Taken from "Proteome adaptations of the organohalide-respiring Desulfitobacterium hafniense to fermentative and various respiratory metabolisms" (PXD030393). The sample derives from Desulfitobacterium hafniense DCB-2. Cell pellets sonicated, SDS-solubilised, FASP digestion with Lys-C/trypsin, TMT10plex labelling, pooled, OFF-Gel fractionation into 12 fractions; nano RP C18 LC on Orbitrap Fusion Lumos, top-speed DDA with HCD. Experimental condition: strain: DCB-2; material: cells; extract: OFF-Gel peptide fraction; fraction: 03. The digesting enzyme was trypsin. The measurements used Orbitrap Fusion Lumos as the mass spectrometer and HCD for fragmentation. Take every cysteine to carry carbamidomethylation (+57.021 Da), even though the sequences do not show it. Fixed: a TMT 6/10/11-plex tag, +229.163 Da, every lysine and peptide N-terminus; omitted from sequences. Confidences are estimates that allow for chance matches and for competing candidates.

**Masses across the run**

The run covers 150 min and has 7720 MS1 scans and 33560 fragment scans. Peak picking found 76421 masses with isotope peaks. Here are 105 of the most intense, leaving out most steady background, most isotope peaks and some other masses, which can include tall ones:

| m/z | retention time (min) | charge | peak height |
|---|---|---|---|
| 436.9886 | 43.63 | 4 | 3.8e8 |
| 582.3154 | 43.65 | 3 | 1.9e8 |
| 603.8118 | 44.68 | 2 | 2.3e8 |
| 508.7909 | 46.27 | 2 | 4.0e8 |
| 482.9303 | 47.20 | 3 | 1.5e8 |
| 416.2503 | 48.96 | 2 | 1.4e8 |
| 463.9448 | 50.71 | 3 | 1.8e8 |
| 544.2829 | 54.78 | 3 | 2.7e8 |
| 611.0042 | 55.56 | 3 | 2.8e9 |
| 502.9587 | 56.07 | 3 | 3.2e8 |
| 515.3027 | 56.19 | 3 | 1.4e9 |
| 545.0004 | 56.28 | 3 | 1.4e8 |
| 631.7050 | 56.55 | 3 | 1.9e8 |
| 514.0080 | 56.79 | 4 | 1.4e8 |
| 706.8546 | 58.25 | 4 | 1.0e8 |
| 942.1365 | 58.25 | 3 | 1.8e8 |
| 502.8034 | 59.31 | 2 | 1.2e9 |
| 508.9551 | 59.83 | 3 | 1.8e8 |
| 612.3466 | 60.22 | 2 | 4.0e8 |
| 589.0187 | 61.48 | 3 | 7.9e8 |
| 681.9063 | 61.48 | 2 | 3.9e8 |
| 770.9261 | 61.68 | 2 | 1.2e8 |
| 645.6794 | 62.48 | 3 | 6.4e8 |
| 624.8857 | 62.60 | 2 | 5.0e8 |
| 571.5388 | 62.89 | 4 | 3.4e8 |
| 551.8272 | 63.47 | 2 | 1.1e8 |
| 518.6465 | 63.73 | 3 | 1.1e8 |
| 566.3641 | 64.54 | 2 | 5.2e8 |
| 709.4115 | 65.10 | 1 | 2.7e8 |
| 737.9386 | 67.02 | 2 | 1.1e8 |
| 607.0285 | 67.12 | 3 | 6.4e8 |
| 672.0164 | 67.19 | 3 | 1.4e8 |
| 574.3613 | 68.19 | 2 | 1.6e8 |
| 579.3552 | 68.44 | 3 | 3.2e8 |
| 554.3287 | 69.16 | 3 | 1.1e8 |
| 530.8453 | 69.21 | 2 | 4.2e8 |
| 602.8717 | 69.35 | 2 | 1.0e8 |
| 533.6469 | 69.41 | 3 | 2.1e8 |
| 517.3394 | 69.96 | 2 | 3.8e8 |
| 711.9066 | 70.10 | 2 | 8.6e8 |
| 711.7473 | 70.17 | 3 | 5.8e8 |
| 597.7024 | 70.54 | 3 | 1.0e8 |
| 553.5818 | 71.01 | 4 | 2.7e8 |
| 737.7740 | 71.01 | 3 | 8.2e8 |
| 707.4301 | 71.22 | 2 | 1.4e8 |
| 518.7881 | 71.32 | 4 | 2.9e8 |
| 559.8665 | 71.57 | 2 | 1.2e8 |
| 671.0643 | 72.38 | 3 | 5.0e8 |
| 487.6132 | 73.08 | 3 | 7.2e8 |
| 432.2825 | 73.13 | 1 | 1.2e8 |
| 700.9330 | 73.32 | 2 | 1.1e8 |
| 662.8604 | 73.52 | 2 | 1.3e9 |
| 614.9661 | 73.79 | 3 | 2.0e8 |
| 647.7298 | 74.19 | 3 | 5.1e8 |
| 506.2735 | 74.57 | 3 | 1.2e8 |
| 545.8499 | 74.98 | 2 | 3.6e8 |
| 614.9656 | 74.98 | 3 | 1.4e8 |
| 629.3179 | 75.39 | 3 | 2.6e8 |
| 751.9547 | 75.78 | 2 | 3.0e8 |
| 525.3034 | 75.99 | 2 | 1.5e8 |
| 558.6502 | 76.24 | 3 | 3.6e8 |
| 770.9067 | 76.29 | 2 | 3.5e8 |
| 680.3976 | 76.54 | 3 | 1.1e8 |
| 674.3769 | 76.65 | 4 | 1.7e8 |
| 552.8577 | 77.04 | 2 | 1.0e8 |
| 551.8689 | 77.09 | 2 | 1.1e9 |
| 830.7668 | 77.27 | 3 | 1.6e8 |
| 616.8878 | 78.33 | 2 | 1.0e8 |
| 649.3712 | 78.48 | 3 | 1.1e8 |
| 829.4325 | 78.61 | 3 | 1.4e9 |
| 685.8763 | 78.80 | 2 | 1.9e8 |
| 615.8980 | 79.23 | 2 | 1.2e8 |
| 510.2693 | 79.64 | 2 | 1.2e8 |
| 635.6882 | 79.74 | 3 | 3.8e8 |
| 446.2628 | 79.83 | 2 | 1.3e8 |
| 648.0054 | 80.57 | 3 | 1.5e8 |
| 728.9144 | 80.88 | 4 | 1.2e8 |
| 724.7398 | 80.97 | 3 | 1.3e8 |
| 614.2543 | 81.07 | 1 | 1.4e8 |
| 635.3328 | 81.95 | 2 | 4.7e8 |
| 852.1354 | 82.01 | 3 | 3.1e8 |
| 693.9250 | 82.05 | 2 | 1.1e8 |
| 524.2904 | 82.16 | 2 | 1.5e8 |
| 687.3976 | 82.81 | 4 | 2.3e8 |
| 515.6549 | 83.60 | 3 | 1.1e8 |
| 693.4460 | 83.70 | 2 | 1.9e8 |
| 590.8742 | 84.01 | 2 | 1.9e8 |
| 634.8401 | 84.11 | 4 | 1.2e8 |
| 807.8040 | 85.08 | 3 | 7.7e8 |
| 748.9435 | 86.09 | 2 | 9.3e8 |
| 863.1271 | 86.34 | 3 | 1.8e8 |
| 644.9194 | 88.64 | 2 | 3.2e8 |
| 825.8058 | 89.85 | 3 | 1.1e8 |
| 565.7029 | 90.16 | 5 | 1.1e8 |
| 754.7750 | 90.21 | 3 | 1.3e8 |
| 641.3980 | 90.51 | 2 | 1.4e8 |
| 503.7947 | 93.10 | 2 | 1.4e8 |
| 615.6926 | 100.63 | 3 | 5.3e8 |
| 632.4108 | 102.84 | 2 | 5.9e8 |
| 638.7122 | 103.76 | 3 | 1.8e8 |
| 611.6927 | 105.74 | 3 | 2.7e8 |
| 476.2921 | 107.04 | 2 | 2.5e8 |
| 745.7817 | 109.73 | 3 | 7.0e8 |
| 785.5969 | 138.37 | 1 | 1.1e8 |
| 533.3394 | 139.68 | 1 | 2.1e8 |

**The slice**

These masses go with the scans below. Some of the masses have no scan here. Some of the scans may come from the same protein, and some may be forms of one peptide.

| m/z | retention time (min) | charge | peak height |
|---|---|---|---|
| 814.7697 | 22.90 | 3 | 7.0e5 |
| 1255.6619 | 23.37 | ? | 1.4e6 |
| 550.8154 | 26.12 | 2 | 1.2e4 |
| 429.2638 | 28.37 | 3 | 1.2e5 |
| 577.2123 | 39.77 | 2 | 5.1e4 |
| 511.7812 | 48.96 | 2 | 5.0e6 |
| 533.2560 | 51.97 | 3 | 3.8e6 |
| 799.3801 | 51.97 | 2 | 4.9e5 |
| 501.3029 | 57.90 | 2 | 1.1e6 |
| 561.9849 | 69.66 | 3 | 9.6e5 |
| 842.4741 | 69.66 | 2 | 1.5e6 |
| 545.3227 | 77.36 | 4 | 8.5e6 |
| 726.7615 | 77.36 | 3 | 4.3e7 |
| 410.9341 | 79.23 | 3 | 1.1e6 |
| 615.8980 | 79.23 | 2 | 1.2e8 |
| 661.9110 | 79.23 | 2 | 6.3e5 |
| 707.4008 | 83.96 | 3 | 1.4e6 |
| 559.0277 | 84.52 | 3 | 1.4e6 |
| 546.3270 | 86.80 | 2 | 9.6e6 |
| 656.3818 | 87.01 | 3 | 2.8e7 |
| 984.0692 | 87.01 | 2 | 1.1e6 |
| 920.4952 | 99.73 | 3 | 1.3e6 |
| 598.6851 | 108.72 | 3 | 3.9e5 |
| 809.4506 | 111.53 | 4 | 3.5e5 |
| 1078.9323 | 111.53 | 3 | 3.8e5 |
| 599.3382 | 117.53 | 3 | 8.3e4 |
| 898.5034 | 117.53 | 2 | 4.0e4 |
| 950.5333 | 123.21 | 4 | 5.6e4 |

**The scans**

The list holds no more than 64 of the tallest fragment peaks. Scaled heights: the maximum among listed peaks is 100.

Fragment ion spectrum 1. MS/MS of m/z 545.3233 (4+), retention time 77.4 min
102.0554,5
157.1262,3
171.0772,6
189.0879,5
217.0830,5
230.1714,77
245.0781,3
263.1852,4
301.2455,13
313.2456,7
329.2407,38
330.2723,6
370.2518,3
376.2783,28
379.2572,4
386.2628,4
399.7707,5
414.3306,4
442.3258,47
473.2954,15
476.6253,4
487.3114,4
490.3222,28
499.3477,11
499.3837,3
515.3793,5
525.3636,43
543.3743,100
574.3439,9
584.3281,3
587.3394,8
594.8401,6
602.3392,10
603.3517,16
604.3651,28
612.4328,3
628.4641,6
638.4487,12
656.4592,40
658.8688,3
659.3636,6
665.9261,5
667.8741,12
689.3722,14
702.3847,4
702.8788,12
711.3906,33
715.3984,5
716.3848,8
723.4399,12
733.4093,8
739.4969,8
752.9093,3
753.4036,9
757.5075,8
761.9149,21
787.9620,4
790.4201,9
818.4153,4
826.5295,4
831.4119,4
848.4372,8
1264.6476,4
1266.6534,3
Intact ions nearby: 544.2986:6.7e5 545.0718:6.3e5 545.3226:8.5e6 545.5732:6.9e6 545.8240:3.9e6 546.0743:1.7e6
Annotation:
mz,ion
376.2783,y1 +K
490.3222,y2 +N
604.3651,y3 +N
733.4093,y4 +E
848.4372,y5 +D
603.3517,y6++ +K
667.8741,y7++ +E
711.3906,y8++ +S
761.9149,y9++ +T
329.2407,b1 +V
442.3258,b2 +I
543.3743,b3 +T
656.4592,b4 +L
757.5075,b5 +T
665.9261,b8++ +SEK
723.4399,b9++ +D
787.9620,b10++ +E
473.2954,y2-NH3
587.3394,y3-NH3
715.3984,y4-H2O
716.3848,y4-NH3
831.4119,y5-NH3
594.8401,y6-NH3++
658.8688,y7-H2O++
659.3636,y7-NH3++
702.3847,y8-H2O++
702.8788,y8-NH3++
752.9093,y9-H2O++
753.4036,y9-NH3++
525.3636,b3-H2O
638.4487,b4-H2O
739.4969,b5-H2O
826.5295,b6-H2O
301.2455,a1
414.3306,a2
515.3793,a3
628.4641,a4
171.0772,internal TS-H2O
189.0879,internal TS
217.0830,internal SE
245.0781,internal DE
487.3114,internal EK
574.3439,internal SEK
584.3281,internal EKD-H2O
602.3392,internal EKD
689.3722,internal SEKD
102.0554,imm E
230.1714,intact tag
Peptide candidates:
* VITLTSEKDENNK: secure, 99%

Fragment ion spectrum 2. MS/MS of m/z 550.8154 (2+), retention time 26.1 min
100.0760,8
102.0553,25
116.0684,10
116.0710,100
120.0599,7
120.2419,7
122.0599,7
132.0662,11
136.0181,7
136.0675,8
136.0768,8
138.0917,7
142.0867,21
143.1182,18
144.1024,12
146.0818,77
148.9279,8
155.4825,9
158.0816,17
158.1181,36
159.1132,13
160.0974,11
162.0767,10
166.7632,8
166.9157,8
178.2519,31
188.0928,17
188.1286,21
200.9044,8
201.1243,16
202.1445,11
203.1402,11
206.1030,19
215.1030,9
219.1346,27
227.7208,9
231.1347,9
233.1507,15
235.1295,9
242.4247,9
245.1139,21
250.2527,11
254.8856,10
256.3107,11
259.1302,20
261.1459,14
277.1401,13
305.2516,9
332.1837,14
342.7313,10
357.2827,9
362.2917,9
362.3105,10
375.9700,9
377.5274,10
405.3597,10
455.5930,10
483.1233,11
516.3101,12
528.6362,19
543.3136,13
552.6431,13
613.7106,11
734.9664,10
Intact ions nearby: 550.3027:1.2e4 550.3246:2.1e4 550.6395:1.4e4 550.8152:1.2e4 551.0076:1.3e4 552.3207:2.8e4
Annotation: -
Peptide candidates: no reliable match

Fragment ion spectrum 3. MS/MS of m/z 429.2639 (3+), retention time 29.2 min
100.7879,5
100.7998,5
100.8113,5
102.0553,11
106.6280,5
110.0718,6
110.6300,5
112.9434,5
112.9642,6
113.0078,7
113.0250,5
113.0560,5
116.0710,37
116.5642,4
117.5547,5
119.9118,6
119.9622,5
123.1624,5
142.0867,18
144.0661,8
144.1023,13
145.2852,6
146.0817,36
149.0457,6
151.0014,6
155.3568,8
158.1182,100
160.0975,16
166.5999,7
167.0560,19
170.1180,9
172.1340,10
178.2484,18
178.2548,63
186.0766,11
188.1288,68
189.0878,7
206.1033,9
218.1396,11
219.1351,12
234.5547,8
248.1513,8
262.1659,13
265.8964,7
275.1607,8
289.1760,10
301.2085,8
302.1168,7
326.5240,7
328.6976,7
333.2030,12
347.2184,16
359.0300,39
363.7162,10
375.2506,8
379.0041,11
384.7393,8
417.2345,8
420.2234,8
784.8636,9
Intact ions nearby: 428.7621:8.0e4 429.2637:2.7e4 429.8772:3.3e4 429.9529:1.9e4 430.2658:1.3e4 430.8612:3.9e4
Annotation: -
Peptide candidates: none found

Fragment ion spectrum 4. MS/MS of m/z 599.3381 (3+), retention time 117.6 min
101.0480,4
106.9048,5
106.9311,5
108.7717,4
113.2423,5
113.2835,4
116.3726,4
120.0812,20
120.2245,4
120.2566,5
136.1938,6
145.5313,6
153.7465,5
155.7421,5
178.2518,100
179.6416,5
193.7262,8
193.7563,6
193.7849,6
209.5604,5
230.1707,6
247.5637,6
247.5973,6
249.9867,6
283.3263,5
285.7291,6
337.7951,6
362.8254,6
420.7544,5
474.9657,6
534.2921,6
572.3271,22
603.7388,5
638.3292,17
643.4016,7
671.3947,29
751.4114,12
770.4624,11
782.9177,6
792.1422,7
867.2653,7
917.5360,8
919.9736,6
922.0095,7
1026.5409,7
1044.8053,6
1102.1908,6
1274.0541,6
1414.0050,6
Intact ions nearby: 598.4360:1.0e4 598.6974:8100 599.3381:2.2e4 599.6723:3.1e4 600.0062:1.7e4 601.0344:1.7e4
Annotation:
mz,ion
638.3292,y6
751.4114,y7 +L
1026.5409,y9 +FQ
572.3271,b3 +LDN
671.3947,b4 +V
770.4624,b5 +V
917.5360,b6 +F
643.4016,a4
120.0812,imm F
230.1707,intact tag
Peptide candidates:
* LDNVVFQLGFATSR: probable, 90%

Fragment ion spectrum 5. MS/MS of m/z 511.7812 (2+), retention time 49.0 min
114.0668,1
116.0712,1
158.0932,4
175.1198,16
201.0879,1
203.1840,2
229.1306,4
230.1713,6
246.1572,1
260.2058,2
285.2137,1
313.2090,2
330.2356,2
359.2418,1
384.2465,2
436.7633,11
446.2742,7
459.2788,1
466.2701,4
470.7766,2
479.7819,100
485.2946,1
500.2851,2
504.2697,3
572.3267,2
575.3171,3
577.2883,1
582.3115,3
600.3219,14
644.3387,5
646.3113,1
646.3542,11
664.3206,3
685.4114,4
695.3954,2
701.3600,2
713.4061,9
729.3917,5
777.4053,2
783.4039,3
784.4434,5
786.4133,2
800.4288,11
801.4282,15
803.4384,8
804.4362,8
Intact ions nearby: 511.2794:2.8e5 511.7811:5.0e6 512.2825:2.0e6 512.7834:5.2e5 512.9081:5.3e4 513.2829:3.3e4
Annotation:
mz,ion
175.1198,y1 +R
246.1572,y2 +A
359.2418,y3 +L
446.2742,y4 +S
575.3171,y5 +E
646.3542,y6 +A
577.2883,b3 +M[Oxidation]AE
664.3206,b4 +S
777.4053,b5 +L
158.0932,y1-NH3
229.1306,y2-NH3
384.2465,b2-CH4SO
600.3219,b4-CH4SO
646.3113,b4-H2O
713.4061,b5-CH4SO
784.4434,b6-CH4SO
479.7819,p-CH4SO++
230.1713,intact tag
Peptide candidates:
* M[Oxidation]AESLAR: secure, 99%

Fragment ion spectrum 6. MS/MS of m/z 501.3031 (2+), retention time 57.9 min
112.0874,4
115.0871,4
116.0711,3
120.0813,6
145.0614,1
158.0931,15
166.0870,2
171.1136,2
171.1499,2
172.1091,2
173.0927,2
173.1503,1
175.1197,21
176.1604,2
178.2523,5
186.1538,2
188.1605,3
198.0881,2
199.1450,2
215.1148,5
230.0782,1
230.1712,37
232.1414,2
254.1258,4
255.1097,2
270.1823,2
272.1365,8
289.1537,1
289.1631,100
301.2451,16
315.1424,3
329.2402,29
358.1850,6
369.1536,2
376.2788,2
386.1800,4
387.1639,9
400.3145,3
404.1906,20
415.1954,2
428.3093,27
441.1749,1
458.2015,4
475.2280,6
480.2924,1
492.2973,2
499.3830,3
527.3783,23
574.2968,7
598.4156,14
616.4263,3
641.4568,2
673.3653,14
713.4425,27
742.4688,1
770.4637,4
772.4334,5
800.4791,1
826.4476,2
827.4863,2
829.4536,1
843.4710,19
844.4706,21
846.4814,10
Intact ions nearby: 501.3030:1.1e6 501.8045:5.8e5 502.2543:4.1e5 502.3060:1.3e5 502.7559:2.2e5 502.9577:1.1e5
Annotation:
mz,ion
175.1197,y1 +R
232.1414,y2 +G
289.1631,y3 +G
404.1906,y4 +N[Deamidated]
475.2280,y5 +A
574.2968,y6 +V
673.3653,y7 +V
329.2402,b1 +V
428.3093,b2 +V
527.3783,b3 +V
598.4156,b4 +A
713.4425,b5 +N[Deamidated]
770.4637,b6 +G
827.4863,b7 +G
158.0931,y1-NH3
215.1148,y2-NH3
272.1365,y3-NH3
386.1800,y4-H2O
387.1639,y4-NH3
458.2015,y5-NH3
301.2451,a1
400.3145,a2
499.3830,a3
742.4688,a6
492.2973,p-H2O++
171.1136,internal VA
171.1499,internal VV-CO
199.1450,internal VV
230.0782,internal N[Deamidated]GG
270.1823,internal VVA
112.0874,imm R-NH3
230.1712,intact tag
Peptide candidates:
* VVVAN[Deamidated]GGR: secure, 99%

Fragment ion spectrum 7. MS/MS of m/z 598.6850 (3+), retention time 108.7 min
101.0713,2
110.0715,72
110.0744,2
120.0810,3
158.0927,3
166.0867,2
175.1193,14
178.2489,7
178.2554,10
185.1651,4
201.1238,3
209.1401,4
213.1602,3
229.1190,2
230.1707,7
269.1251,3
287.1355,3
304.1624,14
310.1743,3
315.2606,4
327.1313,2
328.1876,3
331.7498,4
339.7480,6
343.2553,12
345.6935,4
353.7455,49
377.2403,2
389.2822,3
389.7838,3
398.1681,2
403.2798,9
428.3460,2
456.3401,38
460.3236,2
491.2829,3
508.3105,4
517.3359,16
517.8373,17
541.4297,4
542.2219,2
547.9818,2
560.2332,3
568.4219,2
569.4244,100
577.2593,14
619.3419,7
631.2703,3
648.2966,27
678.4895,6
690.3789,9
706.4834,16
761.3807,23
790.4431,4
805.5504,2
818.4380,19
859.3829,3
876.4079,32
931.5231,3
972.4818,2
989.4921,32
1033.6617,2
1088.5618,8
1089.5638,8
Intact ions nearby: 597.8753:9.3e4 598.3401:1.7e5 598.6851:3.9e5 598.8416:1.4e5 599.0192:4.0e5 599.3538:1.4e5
Annotation:
mz,ion
175.1193,y1 +R
304.1624,y2 +E
577.2593,y5 +GSE
648.2966,y6 +A
761.3807,y7 +I
876.4079,y8 +D
989.4921,y9 +L
1088.5618,y10 +V
343.2553,b1 +L
456.3401,b2 +I
569.4244,b3 +L
706.4834,b4 +H
353.7455,b4++
805.5504,b5 +V
403.2798,b5++
1033.6617,b7 +LD
517.3359,b7++
158.0927,y1-NH3
287.1355,y2-NH3
560.2332,y5-NH3
631.2703,y6-NH3
859.3829,y8-NH3
315.2606,a1
428.3460,a2
541.4297,a3
678.4895,a4
185.1651,internal VL-CO
201.1238,internal LD-CO
213.1602,internal VL
229.1190,internal LD
328.1876,internal VLD
110.0715,imm H
230.1707,intact tag
517.8373,b7++ 13C
1089.5638,y10 13C
Peptide candidates:
* LILHVLDIAGSEER: secure, 99%

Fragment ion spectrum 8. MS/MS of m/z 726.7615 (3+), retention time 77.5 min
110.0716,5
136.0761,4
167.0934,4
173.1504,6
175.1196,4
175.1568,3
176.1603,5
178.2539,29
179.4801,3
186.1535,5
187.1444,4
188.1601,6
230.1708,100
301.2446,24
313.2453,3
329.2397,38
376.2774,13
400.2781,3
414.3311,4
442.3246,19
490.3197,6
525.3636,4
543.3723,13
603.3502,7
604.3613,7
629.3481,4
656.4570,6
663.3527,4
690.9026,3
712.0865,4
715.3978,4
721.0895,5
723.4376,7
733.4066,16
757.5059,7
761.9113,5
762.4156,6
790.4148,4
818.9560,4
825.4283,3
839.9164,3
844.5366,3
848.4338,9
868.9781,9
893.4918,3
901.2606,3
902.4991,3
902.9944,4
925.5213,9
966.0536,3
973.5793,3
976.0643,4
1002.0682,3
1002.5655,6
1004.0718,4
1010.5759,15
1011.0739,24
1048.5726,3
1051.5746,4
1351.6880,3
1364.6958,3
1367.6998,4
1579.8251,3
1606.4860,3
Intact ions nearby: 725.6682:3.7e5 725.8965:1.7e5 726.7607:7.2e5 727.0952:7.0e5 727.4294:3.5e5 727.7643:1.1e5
The same neutral mass as scan 1, in a different charge state and at about the same time. Shared peaks include that scan's b9++, y1, y2, y3, y4, y5, y6++ and y9++.
Annotation:
mz,ion
376.2774,y1 +K
490.3197,y2 +N
604.3613,y3 +N
733.4066,y4 +E
848.4338,y5 +D
603.3502,y6++ +K
761.9113,y9++ +TSE
868.9781,y11++ +TL
925.5213,y12++ +I
329.2397,b1 +V
442.3246,b2 +I
543.3723,b3 +T
656.4570,b4 +L
757.5059,b5 +T
844.5366,b6 +S
973.5793,b7 +E
723.4376,b9++ +KD
715.3978,y4-H2O
525.3636,b3-H2O
893.4918,b12-NH3++
301.2446,a1
414.3311,a2
721.0895,p-NH3+++
230.1708,intact tag
762.4156,y9++ 13C
Peptide candidates:
* VITLTSEKDENNK: secure, 99%

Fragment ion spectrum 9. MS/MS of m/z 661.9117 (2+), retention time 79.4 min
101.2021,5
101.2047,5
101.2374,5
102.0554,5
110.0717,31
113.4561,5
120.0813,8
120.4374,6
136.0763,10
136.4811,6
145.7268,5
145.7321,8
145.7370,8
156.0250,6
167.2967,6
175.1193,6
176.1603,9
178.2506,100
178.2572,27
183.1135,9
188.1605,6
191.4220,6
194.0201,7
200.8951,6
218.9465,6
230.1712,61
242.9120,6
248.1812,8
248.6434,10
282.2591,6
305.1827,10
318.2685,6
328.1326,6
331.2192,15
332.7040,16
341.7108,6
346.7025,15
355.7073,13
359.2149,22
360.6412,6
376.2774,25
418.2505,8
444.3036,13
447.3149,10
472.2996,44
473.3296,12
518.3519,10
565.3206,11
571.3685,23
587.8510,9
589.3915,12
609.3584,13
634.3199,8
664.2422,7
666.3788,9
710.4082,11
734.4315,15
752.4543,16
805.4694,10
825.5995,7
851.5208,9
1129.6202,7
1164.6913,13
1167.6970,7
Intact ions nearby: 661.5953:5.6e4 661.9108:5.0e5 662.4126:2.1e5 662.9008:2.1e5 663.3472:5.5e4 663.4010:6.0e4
Annotation:
mz,ion
376.2774,y1 +K
447.3149,y2 +A
518.3519,y3 +A
589.3915,y4 +A
752.4543,y5 +Y
851.5208,y6 +V
359.2149,b1 +E
472.2996,b2 +L
571.3685,b3 +V
734.4315,b4 +Y
805.4694,b5 +A
331.2192,a1
444.3036,a2
102.0554,imm E
136.0763,imm Y
230.1712,intact tag
Peptide candidates:
* ELVYAAAK: secure, 99%

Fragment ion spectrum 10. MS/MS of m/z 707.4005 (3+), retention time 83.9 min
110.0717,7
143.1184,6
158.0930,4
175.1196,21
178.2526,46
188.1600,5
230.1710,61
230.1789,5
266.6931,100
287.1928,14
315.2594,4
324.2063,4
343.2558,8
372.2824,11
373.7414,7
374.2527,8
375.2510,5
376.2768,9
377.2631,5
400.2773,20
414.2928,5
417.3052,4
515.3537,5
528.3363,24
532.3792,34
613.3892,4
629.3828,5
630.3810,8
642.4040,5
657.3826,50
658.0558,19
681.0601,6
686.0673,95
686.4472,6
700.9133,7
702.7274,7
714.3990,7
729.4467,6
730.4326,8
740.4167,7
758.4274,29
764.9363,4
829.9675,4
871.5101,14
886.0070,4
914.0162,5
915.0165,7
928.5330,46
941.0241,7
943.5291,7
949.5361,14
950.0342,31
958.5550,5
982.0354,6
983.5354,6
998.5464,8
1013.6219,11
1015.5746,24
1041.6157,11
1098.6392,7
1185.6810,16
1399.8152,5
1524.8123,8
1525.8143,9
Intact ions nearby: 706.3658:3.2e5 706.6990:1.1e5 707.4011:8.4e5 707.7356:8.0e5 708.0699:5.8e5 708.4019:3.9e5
Annotation:
mz,ion
175.1196,y1 +R
532.3792,y2 +K
266.6931,y2++
324.2063,y3++ +D
373.7414,y4++ +V
287.1928,b1 +G
400.2773,b2 +L
528.3363,b3 +Q
657.3826,b4 +E
758.4274,b5 +T
871.5101,b6 +L
928.5330,b7 +G
1041.6157,b8 +I
1098.6392,b9 +G
158.0930,y1-NH3
515.3537,y2-NH3
630.3810,y3-NH3
729.4467,y4-NH3
958.5550,y6-CH4SO
1015.5746,y7-CH4SO
1185.6810,y9-CH4SO
1399.8152,y11-CH4SO
740.4167,b5-H2O
1524.8123,b13-CH4SO
372.2824,a2
629.3828,a4
730.4326,a5
1013.6219,a8
686.0673,p-CH4SO+++
230.1710,intact tag
1525.8143,b13-CH4SO 13C
Peptide candidates:
* GLQETLGIGM[Oxidation]EVDKR: secure, 99%

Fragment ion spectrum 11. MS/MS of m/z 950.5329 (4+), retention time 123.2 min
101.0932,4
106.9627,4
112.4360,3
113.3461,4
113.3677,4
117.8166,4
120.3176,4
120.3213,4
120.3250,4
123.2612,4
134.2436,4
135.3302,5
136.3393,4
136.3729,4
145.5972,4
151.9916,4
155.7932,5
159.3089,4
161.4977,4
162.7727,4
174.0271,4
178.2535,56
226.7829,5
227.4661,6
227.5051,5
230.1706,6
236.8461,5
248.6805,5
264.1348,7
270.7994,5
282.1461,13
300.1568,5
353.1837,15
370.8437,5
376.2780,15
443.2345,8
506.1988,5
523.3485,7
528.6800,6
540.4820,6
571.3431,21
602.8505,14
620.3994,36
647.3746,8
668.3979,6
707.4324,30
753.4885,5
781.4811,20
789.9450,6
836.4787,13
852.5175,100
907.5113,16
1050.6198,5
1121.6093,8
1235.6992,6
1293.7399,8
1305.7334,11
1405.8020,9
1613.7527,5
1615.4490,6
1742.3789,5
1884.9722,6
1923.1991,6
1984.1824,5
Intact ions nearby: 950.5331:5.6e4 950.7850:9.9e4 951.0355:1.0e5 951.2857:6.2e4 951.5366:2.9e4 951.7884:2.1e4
Annotation:
mz,ion
376.2780,y1 +K
523.3485,y2 +F
620.3994,y3 +P
707.4324,y4 +S
836.4787,y5 +E
907.5113,y6 +A
1121.6093,y8 +DV
1305.7334,y10 +AI
571.3431,b3 +LNN
668.3979,b4 +P
781.4811,b5 +L
852.5175,b6 +A
1050.6198,b8 +PT
1293.7399,b11 +TAA
753.4885,a5
282.1461,internal PTT-H2O
300.1568,internal PTT
230.1706,intact tag
Peptide candidates:
* LNNPLAPTTAAVSVGATATASTGVVAIDVAESPFK: probable, 90%

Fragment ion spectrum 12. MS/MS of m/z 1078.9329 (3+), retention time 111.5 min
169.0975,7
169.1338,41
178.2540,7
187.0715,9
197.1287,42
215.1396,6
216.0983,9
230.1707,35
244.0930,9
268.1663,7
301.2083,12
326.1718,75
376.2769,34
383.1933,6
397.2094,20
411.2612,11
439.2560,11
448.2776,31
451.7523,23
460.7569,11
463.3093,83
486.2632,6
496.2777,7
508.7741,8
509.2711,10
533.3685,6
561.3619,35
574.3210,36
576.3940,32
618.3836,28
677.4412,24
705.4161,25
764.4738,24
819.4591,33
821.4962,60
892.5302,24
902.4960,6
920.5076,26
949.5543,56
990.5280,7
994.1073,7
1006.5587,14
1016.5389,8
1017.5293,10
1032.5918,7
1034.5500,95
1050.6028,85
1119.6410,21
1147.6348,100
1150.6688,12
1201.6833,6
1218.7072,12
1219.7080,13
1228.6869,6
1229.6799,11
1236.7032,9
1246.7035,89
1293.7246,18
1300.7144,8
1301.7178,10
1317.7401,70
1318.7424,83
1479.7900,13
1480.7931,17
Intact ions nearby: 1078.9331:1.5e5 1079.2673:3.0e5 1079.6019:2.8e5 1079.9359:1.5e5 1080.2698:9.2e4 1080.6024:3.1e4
Annotation:
mz,ion
376.2769,y1 +K
463.3093,y2 +S
576.3940,y3 +I
677.4412,y4 +T
764.4738,y5 +S
821.4962,y6 +G
892.5302,y7 +A
949.5543,y8 +G
1050.6028,y9 +T
1236.7032,y11 +SV
1293.7246,y12 +G
1479.7900,y14 +GE
301.2083,b1 +A
448.2776,b2 +F
561.3619,b3 +L
618.3836,b4 +G
705.4161,b5 +S
819.4591,b6 +N
920.5076,b7 +T
1034.5500,b8 +N
1147.6348,b9 +L
1246.7035,b10 +V
1317.7401,b11 +A
1032.5918,y9-H2O
902.4960,b7-H2O
1016.5389,b8-H2O
1017.5293,b8-NH3
1228.6869,b10-H2O
1229.6799,b10-NH3
1300.7144,b11-NH3
533.3685,a3
1006.5587,a8
1119.6410,a9
1218.7072,a10
169.0975,internal AP
169.1338,internal PV-CO
187.0715,internal GE
197.1287,internal PV
215.1396,internal TI
216.0983,internal NT
244.0930,internal GEG
268.1663,internal VAP
326.1718,internal PVE
397.2094,internal APVE
439.2560,internal PVEI
496.2777,internal PVEIG
230.1707,intact tag
1219.7080,a10 13C
1301.7178,b11-NH3 13C
1318.7424,b11 13C
1480.7931,y14 13C
Peptide candidates:
* AFLGSNTNLVAPVEIGEGSVTGAGSTISK: secure, 99%

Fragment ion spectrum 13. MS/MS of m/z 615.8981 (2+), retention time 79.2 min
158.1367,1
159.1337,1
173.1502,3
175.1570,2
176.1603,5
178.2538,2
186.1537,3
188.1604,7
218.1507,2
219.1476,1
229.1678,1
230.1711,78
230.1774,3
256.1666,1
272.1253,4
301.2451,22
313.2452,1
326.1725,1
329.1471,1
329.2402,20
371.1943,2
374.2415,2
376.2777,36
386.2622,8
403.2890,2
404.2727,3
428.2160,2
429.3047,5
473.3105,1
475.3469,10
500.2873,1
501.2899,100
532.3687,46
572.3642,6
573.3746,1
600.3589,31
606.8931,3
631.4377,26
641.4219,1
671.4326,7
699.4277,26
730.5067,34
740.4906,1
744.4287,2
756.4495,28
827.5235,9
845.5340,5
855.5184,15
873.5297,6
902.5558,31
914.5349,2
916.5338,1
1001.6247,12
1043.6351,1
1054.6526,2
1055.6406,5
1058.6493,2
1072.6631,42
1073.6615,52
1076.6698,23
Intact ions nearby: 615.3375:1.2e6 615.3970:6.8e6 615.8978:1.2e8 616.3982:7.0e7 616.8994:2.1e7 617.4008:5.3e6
Annotation:
mz,ion
376.2777,y1 +K
475.3469,y2 +V
532.3687,y3 +G
631.4377,y4 +V
730.5067,y5 +V
845.5340,y6 +D
902.5558,y7 +G
329.2402,b1 +V
386.2622,b2 +G
501.2899,b3 +D
600.3589,b4 +V
699.4277,b5 +V
756.4495,b6 +G
855.5184,b7 +V
827.5235,y6-H2O
301.2451,a1
572.3642,a4
671.4326,a5
606.8931,p-H2O++
256.1666,internal VVG
272.1253,internal GDV
371.1943,internal GDVV
230.1711,intact tag
Peptide candidates:
* VGDVVGVK: secure, 99%

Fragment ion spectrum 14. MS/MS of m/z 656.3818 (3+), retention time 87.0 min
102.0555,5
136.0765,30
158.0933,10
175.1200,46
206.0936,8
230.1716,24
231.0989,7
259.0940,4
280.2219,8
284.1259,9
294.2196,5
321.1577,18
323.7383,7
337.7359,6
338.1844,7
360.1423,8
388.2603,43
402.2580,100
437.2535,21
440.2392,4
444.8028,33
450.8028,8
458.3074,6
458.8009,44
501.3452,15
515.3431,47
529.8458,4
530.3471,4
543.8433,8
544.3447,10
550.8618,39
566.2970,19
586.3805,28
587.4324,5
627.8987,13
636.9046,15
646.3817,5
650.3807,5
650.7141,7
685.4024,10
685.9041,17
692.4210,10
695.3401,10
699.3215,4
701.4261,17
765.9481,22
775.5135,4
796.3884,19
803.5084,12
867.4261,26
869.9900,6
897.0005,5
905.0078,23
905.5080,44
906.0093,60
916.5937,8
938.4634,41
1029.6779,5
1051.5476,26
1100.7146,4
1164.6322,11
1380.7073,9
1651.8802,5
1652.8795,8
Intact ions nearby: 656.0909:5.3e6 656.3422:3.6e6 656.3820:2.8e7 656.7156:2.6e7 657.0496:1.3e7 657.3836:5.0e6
Annotation:
mz,ion
175.1200,y1 +R
338.1844,y2 +Y
437.2535,y3 +V
566.2970,y4 +E
695.3401,y5 +E
796.3884,y6 +T
867.4261,y7 +A
938.4634,y8 +A
1051.5476,y9 +L
1164.6322,y10 +I
1380.7073,y12 +SE
587.4324,b1 +K
294.2196,b1++
337.7359,b2++ +S
803.5084,b3 +E
402.2580,b3++
916.5937,b4 +I
458.8009,b4++
1029.6779,b5 +L
515.3431,b5++
1100.7146,b6 +A
550.8618,b6++
586.3805,b7++ +A
636.9046,b8++ +T
701.4261,b9++ +E
765.9481,b10++ +E
158.0933,y1-NH3
321.1577,y2-NH3
627.8987,b8-H2O++
692.4210,b9-H2O++
775.5135,a3
650.3807,p-H2O+++
231.0989,internal TE
259.0940,internal EE
360.1423,internal TEE
102.0555,imm E
136.0765,imm Y
230.1716,intact tag
650.7141,p-H2O+++ 13C
Peptide candidates:
* KSEILAATEEVYR: secure, 99%

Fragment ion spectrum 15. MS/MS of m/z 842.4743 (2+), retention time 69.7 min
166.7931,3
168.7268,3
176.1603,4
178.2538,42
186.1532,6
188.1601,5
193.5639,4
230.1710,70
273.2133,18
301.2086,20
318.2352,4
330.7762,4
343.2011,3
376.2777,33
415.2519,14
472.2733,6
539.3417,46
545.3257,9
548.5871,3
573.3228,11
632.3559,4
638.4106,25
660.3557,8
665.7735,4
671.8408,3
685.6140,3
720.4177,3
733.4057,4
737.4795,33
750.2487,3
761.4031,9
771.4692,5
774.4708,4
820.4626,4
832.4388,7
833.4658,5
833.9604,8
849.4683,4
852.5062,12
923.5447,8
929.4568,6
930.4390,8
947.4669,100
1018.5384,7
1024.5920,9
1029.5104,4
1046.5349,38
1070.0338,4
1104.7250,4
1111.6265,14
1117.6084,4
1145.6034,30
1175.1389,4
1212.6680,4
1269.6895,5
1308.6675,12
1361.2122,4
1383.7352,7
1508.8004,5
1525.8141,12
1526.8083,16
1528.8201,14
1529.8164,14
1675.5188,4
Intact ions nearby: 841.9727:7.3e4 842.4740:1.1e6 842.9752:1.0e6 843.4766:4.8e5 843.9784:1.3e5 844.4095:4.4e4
Annotation:
mz,ion
376.2777,y1 +K
539.3417,y2 +Y
638.4106,y3 +V
737.4795,y4 +V
852.5062,y5 +D
923.5447,y6 +A
1024.5920,y7 +T
1111.6265,y8 +S
1212.6680,y9 +T
1269.6895,y10 +G
1383.7352,y11 +N
301.2086,b1 +A
415.2519,b2 +N
472.2733,b3 +G
573.3228,b4 +T
660.3557,b5 +S
761.4031,b6 +T
832.4388,b7 +A
947.4669,b8 +D
1046.5349,b9 +V
1145.6034,b10 +V
1308.6675,b11 +Y
929.4568,b8-H2O
930.4390,b8-NH3
1029.5104,b9-NH3
273.2133,a1
545.3257,a4
632.3559,a5
733.4057,a6
1018.5384,a9
1117.6084,a10
833.4658,p-H2O++
833.9604,p-NH3++
230.1710,intact tag
Peptide candidates:
* ANGTSTADVVYK: secure, 99%

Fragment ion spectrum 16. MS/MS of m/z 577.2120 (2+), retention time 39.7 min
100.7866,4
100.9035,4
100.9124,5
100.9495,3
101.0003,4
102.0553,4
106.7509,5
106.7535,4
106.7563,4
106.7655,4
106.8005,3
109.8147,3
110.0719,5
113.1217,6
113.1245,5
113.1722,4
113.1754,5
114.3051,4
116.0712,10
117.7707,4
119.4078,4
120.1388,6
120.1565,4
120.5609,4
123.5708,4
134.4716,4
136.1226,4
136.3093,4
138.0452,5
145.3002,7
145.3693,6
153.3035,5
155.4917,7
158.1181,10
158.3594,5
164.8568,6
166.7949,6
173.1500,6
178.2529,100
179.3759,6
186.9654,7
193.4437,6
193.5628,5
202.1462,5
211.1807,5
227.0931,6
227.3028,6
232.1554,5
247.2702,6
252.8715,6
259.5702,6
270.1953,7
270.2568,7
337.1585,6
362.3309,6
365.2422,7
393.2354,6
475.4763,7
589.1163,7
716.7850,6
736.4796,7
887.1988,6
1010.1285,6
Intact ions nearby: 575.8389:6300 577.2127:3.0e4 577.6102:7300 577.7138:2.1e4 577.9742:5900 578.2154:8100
Annotation: -
Peptide candidates: no peptide assigned

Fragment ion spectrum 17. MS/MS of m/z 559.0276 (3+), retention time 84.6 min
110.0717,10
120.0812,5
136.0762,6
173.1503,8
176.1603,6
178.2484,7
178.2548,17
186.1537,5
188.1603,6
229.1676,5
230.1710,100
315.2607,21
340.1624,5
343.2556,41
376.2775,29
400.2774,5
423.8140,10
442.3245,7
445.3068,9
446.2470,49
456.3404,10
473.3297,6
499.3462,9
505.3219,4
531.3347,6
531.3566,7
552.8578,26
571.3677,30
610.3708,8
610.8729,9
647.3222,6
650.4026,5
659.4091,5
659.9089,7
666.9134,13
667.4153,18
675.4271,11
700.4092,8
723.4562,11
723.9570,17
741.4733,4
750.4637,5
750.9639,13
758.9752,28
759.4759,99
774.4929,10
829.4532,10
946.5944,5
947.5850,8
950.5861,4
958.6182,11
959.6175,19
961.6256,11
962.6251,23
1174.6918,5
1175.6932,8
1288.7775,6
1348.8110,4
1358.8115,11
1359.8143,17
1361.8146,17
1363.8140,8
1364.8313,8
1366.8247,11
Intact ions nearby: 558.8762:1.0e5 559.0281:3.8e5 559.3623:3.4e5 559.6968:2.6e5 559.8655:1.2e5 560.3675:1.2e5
Annotation:
mz,ion
376.2775,y1 +K
423.8140,y3++ +LK
552.8578,y5++ +EE
610.3708,y6++ +N[Deamidated]
666.9134,y7++ +L
343.2556,b1 +L
456.3404,b2 +L
571.3677,b3 +N[Deamidated]
700.4092,b4 +E
829.4532,b5 +E
650.4026,b7++ +LK
315.2607,a1
230.1710,intact tag
610.8729,y6++ 13C
667.4153,y7++ 13C
Peptide candidates:
* LLN[Deamidated]EELKK: secure, 99%

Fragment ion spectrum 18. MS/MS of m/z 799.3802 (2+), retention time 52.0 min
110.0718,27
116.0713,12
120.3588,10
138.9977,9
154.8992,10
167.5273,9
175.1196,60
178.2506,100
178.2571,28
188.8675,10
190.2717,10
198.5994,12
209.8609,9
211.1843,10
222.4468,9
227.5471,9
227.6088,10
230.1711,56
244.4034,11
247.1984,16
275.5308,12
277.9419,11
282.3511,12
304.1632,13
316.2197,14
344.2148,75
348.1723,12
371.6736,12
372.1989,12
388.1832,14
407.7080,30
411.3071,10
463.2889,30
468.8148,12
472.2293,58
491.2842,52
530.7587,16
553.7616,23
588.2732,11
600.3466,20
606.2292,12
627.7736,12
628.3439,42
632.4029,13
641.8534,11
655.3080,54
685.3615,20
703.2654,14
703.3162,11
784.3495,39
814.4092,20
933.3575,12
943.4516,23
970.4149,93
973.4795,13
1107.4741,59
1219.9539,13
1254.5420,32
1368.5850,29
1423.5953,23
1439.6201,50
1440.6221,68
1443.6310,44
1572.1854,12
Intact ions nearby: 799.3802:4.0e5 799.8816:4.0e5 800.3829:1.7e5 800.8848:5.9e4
Annotation:
mz,ion
175.1196,y1 +R
304.1632,y2 +Q[Deamidated]
655.3080,y5 +YST
784.3495,y6 +E
970.4149,y8 +GE
1107.4741,y9 +H
1254.5420,y10 +F
627.7736,y10++
344.2148,b1 +N
491.2842,b2 +F
628.3439,b3 +H
685.3615,b4 +G
814.4092,b5 +E
407.7080,b5++
943.4516,b6 +E
472.2293,b6++
553.7616,b7++ +Y
388.1832,y3-NH3
588.2732,b8-H2O++
703.3162,b10-H2O++
316.2197,a1
463.2889,a2
600.3466,a3
110.0718,imm H
230.1711,intact tag
Peptide candidates:
* NFHGEEYSTQ[Deamidated]R: secure, 99%

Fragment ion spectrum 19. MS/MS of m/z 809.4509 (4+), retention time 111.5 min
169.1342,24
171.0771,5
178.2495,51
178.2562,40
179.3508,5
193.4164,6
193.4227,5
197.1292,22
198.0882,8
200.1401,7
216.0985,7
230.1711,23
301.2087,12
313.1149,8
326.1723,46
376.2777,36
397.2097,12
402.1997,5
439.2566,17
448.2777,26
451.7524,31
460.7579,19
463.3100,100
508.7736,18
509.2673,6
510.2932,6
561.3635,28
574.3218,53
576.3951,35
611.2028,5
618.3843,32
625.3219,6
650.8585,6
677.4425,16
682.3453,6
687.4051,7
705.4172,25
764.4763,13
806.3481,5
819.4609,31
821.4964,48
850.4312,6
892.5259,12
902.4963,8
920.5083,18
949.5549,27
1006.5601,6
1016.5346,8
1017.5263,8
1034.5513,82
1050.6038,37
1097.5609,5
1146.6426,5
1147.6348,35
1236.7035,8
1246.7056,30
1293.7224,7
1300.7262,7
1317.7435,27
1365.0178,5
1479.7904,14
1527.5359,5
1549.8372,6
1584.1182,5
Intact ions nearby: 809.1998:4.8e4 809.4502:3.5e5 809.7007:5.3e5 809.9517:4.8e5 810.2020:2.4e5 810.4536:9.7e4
Same neutral mass as scan 12, at another charge and at about the same time. The peaks in common include scan 12's y5, y6, y7, y8, y9, y11, y12 and y14.
Annotation:
mz,ion
376.2777,y1 +K
463.3100,y2 +S
576.3951,y3 +I
677.4425,y4 +T
764.4763,y5 +S
821.4964,y6 +G
892.5259,y7 +A
949.5549,y8 +G
1050.6038,y9 +T
1236.7035,y11 +SV
1293.7224,y12 +G
1479.7904,y14 +GE
301.2087,b1 +A
448.2777,b2 +F
561.3635,b3 +L
618.3843,b4 +G
705.4172,b5 +S
819.4609,b6 +N
920.5083,b7 +T
1034.5513,b8 +N
1147.6348,b9 +L
1246.7056,b10 +V
1317.7435,b11 +A
687.4051,b5-H2O
902.4963,b7-H2O
1016.5346,b8-H2O
1017.5263,b8-NH3
1300.7262,b11-NH3
1006.5601,a8
169.1342,internal PV-CO
197.1292,internal PV
198.0882,internal NT-H2O
216.0985,internal NT
326.1723,internal PVE
397.2097,internal APVE
439.2566,internal PVEI
625.3219,internal PVEIGE
230.1711,intact tag
Peptide candidates:
* AFLGSNTNLVAPVEIGEGSVTGAGSTISK: secure, 99%

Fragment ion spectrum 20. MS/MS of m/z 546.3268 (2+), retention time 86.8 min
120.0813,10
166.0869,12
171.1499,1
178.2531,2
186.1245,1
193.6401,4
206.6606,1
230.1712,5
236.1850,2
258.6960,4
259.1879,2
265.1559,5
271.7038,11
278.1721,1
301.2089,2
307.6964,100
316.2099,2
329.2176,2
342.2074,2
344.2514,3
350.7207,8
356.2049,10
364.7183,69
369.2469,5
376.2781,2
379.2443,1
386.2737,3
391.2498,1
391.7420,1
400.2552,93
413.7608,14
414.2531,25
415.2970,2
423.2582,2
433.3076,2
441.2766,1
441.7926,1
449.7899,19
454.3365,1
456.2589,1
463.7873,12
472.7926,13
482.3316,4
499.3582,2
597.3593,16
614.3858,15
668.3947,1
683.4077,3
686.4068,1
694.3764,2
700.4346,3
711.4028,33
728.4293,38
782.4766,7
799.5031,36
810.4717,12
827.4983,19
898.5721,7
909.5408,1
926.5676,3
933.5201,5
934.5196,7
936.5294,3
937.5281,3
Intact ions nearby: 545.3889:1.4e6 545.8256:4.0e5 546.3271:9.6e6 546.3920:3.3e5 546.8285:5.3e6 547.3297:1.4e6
Annotation:
mz,ion
166.0869,y1 +F
265.1559,y2 +V
386.2737,b1 +R
499.3582,b2 +L
614.3858,b3 +D
728.4293,b4 +N
364.7183,b4++
827.4983,b5 +V
414.2531,b5++
926.5676,b6 +V
463.7873,b6++
482.3316,b2-NH3
597.3593,b3-NH3
711.4028,b4-NH3
356.2049,b4-NH3++
810.4717,b5-NH3
909.5408,b6-NH3
700.4346,a4
799.5031,a5
898.5721,a6
120.0813,imm F
230.1712,intact tag
Peptide candidates:
* RLDNVVF: secure, 99%

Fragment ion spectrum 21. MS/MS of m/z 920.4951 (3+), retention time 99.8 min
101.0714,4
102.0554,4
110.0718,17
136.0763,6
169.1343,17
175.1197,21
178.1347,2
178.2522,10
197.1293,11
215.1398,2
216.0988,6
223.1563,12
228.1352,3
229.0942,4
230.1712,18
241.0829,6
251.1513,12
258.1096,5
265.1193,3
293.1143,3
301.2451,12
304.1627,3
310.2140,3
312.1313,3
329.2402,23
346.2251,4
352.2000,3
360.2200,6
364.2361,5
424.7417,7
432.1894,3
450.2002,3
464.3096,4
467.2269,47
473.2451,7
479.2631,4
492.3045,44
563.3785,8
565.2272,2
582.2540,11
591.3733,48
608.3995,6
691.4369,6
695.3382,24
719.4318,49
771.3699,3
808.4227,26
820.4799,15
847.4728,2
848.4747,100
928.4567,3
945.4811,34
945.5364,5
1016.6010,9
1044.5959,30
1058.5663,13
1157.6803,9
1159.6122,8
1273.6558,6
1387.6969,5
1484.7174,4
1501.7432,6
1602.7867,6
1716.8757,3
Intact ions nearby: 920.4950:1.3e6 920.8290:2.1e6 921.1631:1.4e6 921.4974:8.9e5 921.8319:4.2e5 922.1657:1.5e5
Annotation:
mz,ion
175.1197,y1 +R
304.1627,y2 +E
467.2269,y3 +Y
582.2540,y4 +D
695.3382,y5 +L
808.4227,y6 +I
945.4811,y7 +H
473.2451,y7++
1058.5663,y8 +I
1159.6122,y9 +T
1273.6558,y10 +N
1387.6969,y11 +N
1501.7432,y12 +N
1602.7867,y13 +T
329.2402,b1 +V
492.3045,b2 +Y
591.3733,b3 +V
719.4318,b4 +Q
848.4747,b5 +E
945.5364,b6 +P
1044.5959,b7 +V
1157.6803,b8 +L
450.2002,y3-NH3
565.2272,y4-NH3
928.4567,y7-NH3
1484.7174,y12-NH3
301.2451,a1
464.3096,a2
563.3785,a3
691.4369,a4
820.4799,a5
1016.6010,a7
169.1343,internal PV-CO
197.1293,internal PV
215.1398,internal LT
216.0988,internal TN
223.1563,internal IH-CO
228.1352,internal VQ
229.0942,internal NN
251.1513,internal IH
258.1096,internal QE
265.1193,internal YE-CO
293.1143,internal YE
310.2140,internal PVL
352.2000,internal TIH
364.2361,internal IHI
479.2631,internal HILD
101.0714,imm Q
102.0554,imm E
110.0718,imm H
136.0763,imm Y
230.1712,intact tag
Peptide candidates:
* VYVQEPVLTNNNTIHILDYER: secure, 99%

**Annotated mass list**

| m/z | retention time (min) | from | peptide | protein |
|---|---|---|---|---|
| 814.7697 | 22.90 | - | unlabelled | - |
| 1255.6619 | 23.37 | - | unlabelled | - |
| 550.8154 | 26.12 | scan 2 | unlabelled | - |
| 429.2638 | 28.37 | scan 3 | unlabelled | - |
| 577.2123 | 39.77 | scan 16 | unlabelled | - |
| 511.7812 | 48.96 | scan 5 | M[Oxidation]AESLAR | Beta-lactamase domain protein (B8G130) |
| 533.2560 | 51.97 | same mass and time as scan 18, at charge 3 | NFHGEEYSTQ[Deamidated]R | Beta-lactamase domain protein (B8G130) |
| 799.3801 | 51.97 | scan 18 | NFHGEEYSTQ[Deamidated]R | Beta-lactamase domain protein (B8G130) |
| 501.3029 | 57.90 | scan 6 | VVVAN[Deamidated]GGR | obg |
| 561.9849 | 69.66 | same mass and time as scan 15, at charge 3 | ANGTSTADVVYK | Prepilin-type N-terminal cleavage/methylation domain-containing protein (B8FQB3) |
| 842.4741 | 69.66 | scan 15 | ANGTSTADVVYK | Prepilin-type N-terminal cleavage/methylation domain-containing protein (B8FQB3) |
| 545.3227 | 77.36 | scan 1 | VITLTSEKDENNK | 4Fe-4S ferredoxin iron-sulfur binding domain protein (B8FRK2) |
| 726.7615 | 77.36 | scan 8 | VITLTSEKDENNK | 4Fe-4S ferredoxin iron-sulfur binding domain protein (B8FRK2) |
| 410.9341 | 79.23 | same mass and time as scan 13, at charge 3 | VGDVVGVK | rpsD |
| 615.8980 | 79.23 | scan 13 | VGDVVGVK | rpsD |
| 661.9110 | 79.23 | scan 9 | ELVYAAAK | obg |
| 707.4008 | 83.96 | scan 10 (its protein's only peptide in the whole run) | GLQETLGIGM[Oxidation]EVDKR | Nitrite and sulphite reductase 4Fe-4S region (B8FZY6) (rests on one peptide) |
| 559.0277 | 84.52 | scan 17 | LLN[Deamidated]EELKK | Beta-lactamase domain protein (B8G130) |
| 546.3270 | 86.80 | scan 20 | RLDNVVF | rpsD |
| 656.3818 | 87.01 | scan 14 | KSEILAATEEVYR | Phosphate transport regulator (B8FVG2) |
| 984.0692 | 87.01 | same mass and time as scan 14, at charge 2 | KSEILAATEEVYR | Phosphate transport regulator (B8FVG2) |
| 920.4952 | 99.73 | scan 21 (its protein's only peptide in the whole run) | VYVQEPVLTNNNTIHILDYER | 4Fe-4S ferredoxin iron-sulfur binding domain protein (B8FS20) (rests on one peptide) |
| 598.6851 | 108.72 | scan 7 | LILHVLDIAGSEER | obg |
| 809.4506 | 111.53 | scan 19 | AFLGSNTNLVAPVEIGEGSVTGAGSTISK | glmU |
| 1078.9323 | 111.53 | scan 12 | AFLGSNTNLVAPVEIGEGSVTGAGSTISK | glmU |
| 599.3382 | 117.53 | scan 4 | LDNVVFQLGFATSR | rpsD |
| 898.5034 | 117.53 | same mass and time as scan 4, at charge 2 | LDNVVFQLGFATSR | rpsD |
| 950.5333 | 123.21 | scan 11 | LNNPLAPTTAAVSVGATATASTGVVAIDVAESPFK | Prepilin-type N-terminal cleavage/methylation domain-containing protein (B8FQB3) |

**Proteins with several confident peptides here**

- Scans 4, 13 and 20: 3 peptides of Small ribosomal subunit protein uS4 (rpsD, B8G1Z3). These scans cover residues 100-114 and 142-149 of its 208 residues.
- Scans 5, 17 and 18: 3 peptides of Beta-lactamase domain protein (Dhaf_1187, B8G130). These scans cover residues 21-31, 266-272 and 353-360 of its 396 residues.
- Scans 6, 7 and 9: 3 peptides of GTPase Obg (obg, B8FUR9). These scans cover residues 114-121, 239-252 and 319-326 of its 424 residues.
- Scans 11 and 15: 2 peptides of Prepilin-type N-terminal cleavage/methylation domain-containing protein (Dhaf_3556, B8FQB3). These scans cover residues 95-129 and 136-147 of its 153 residues.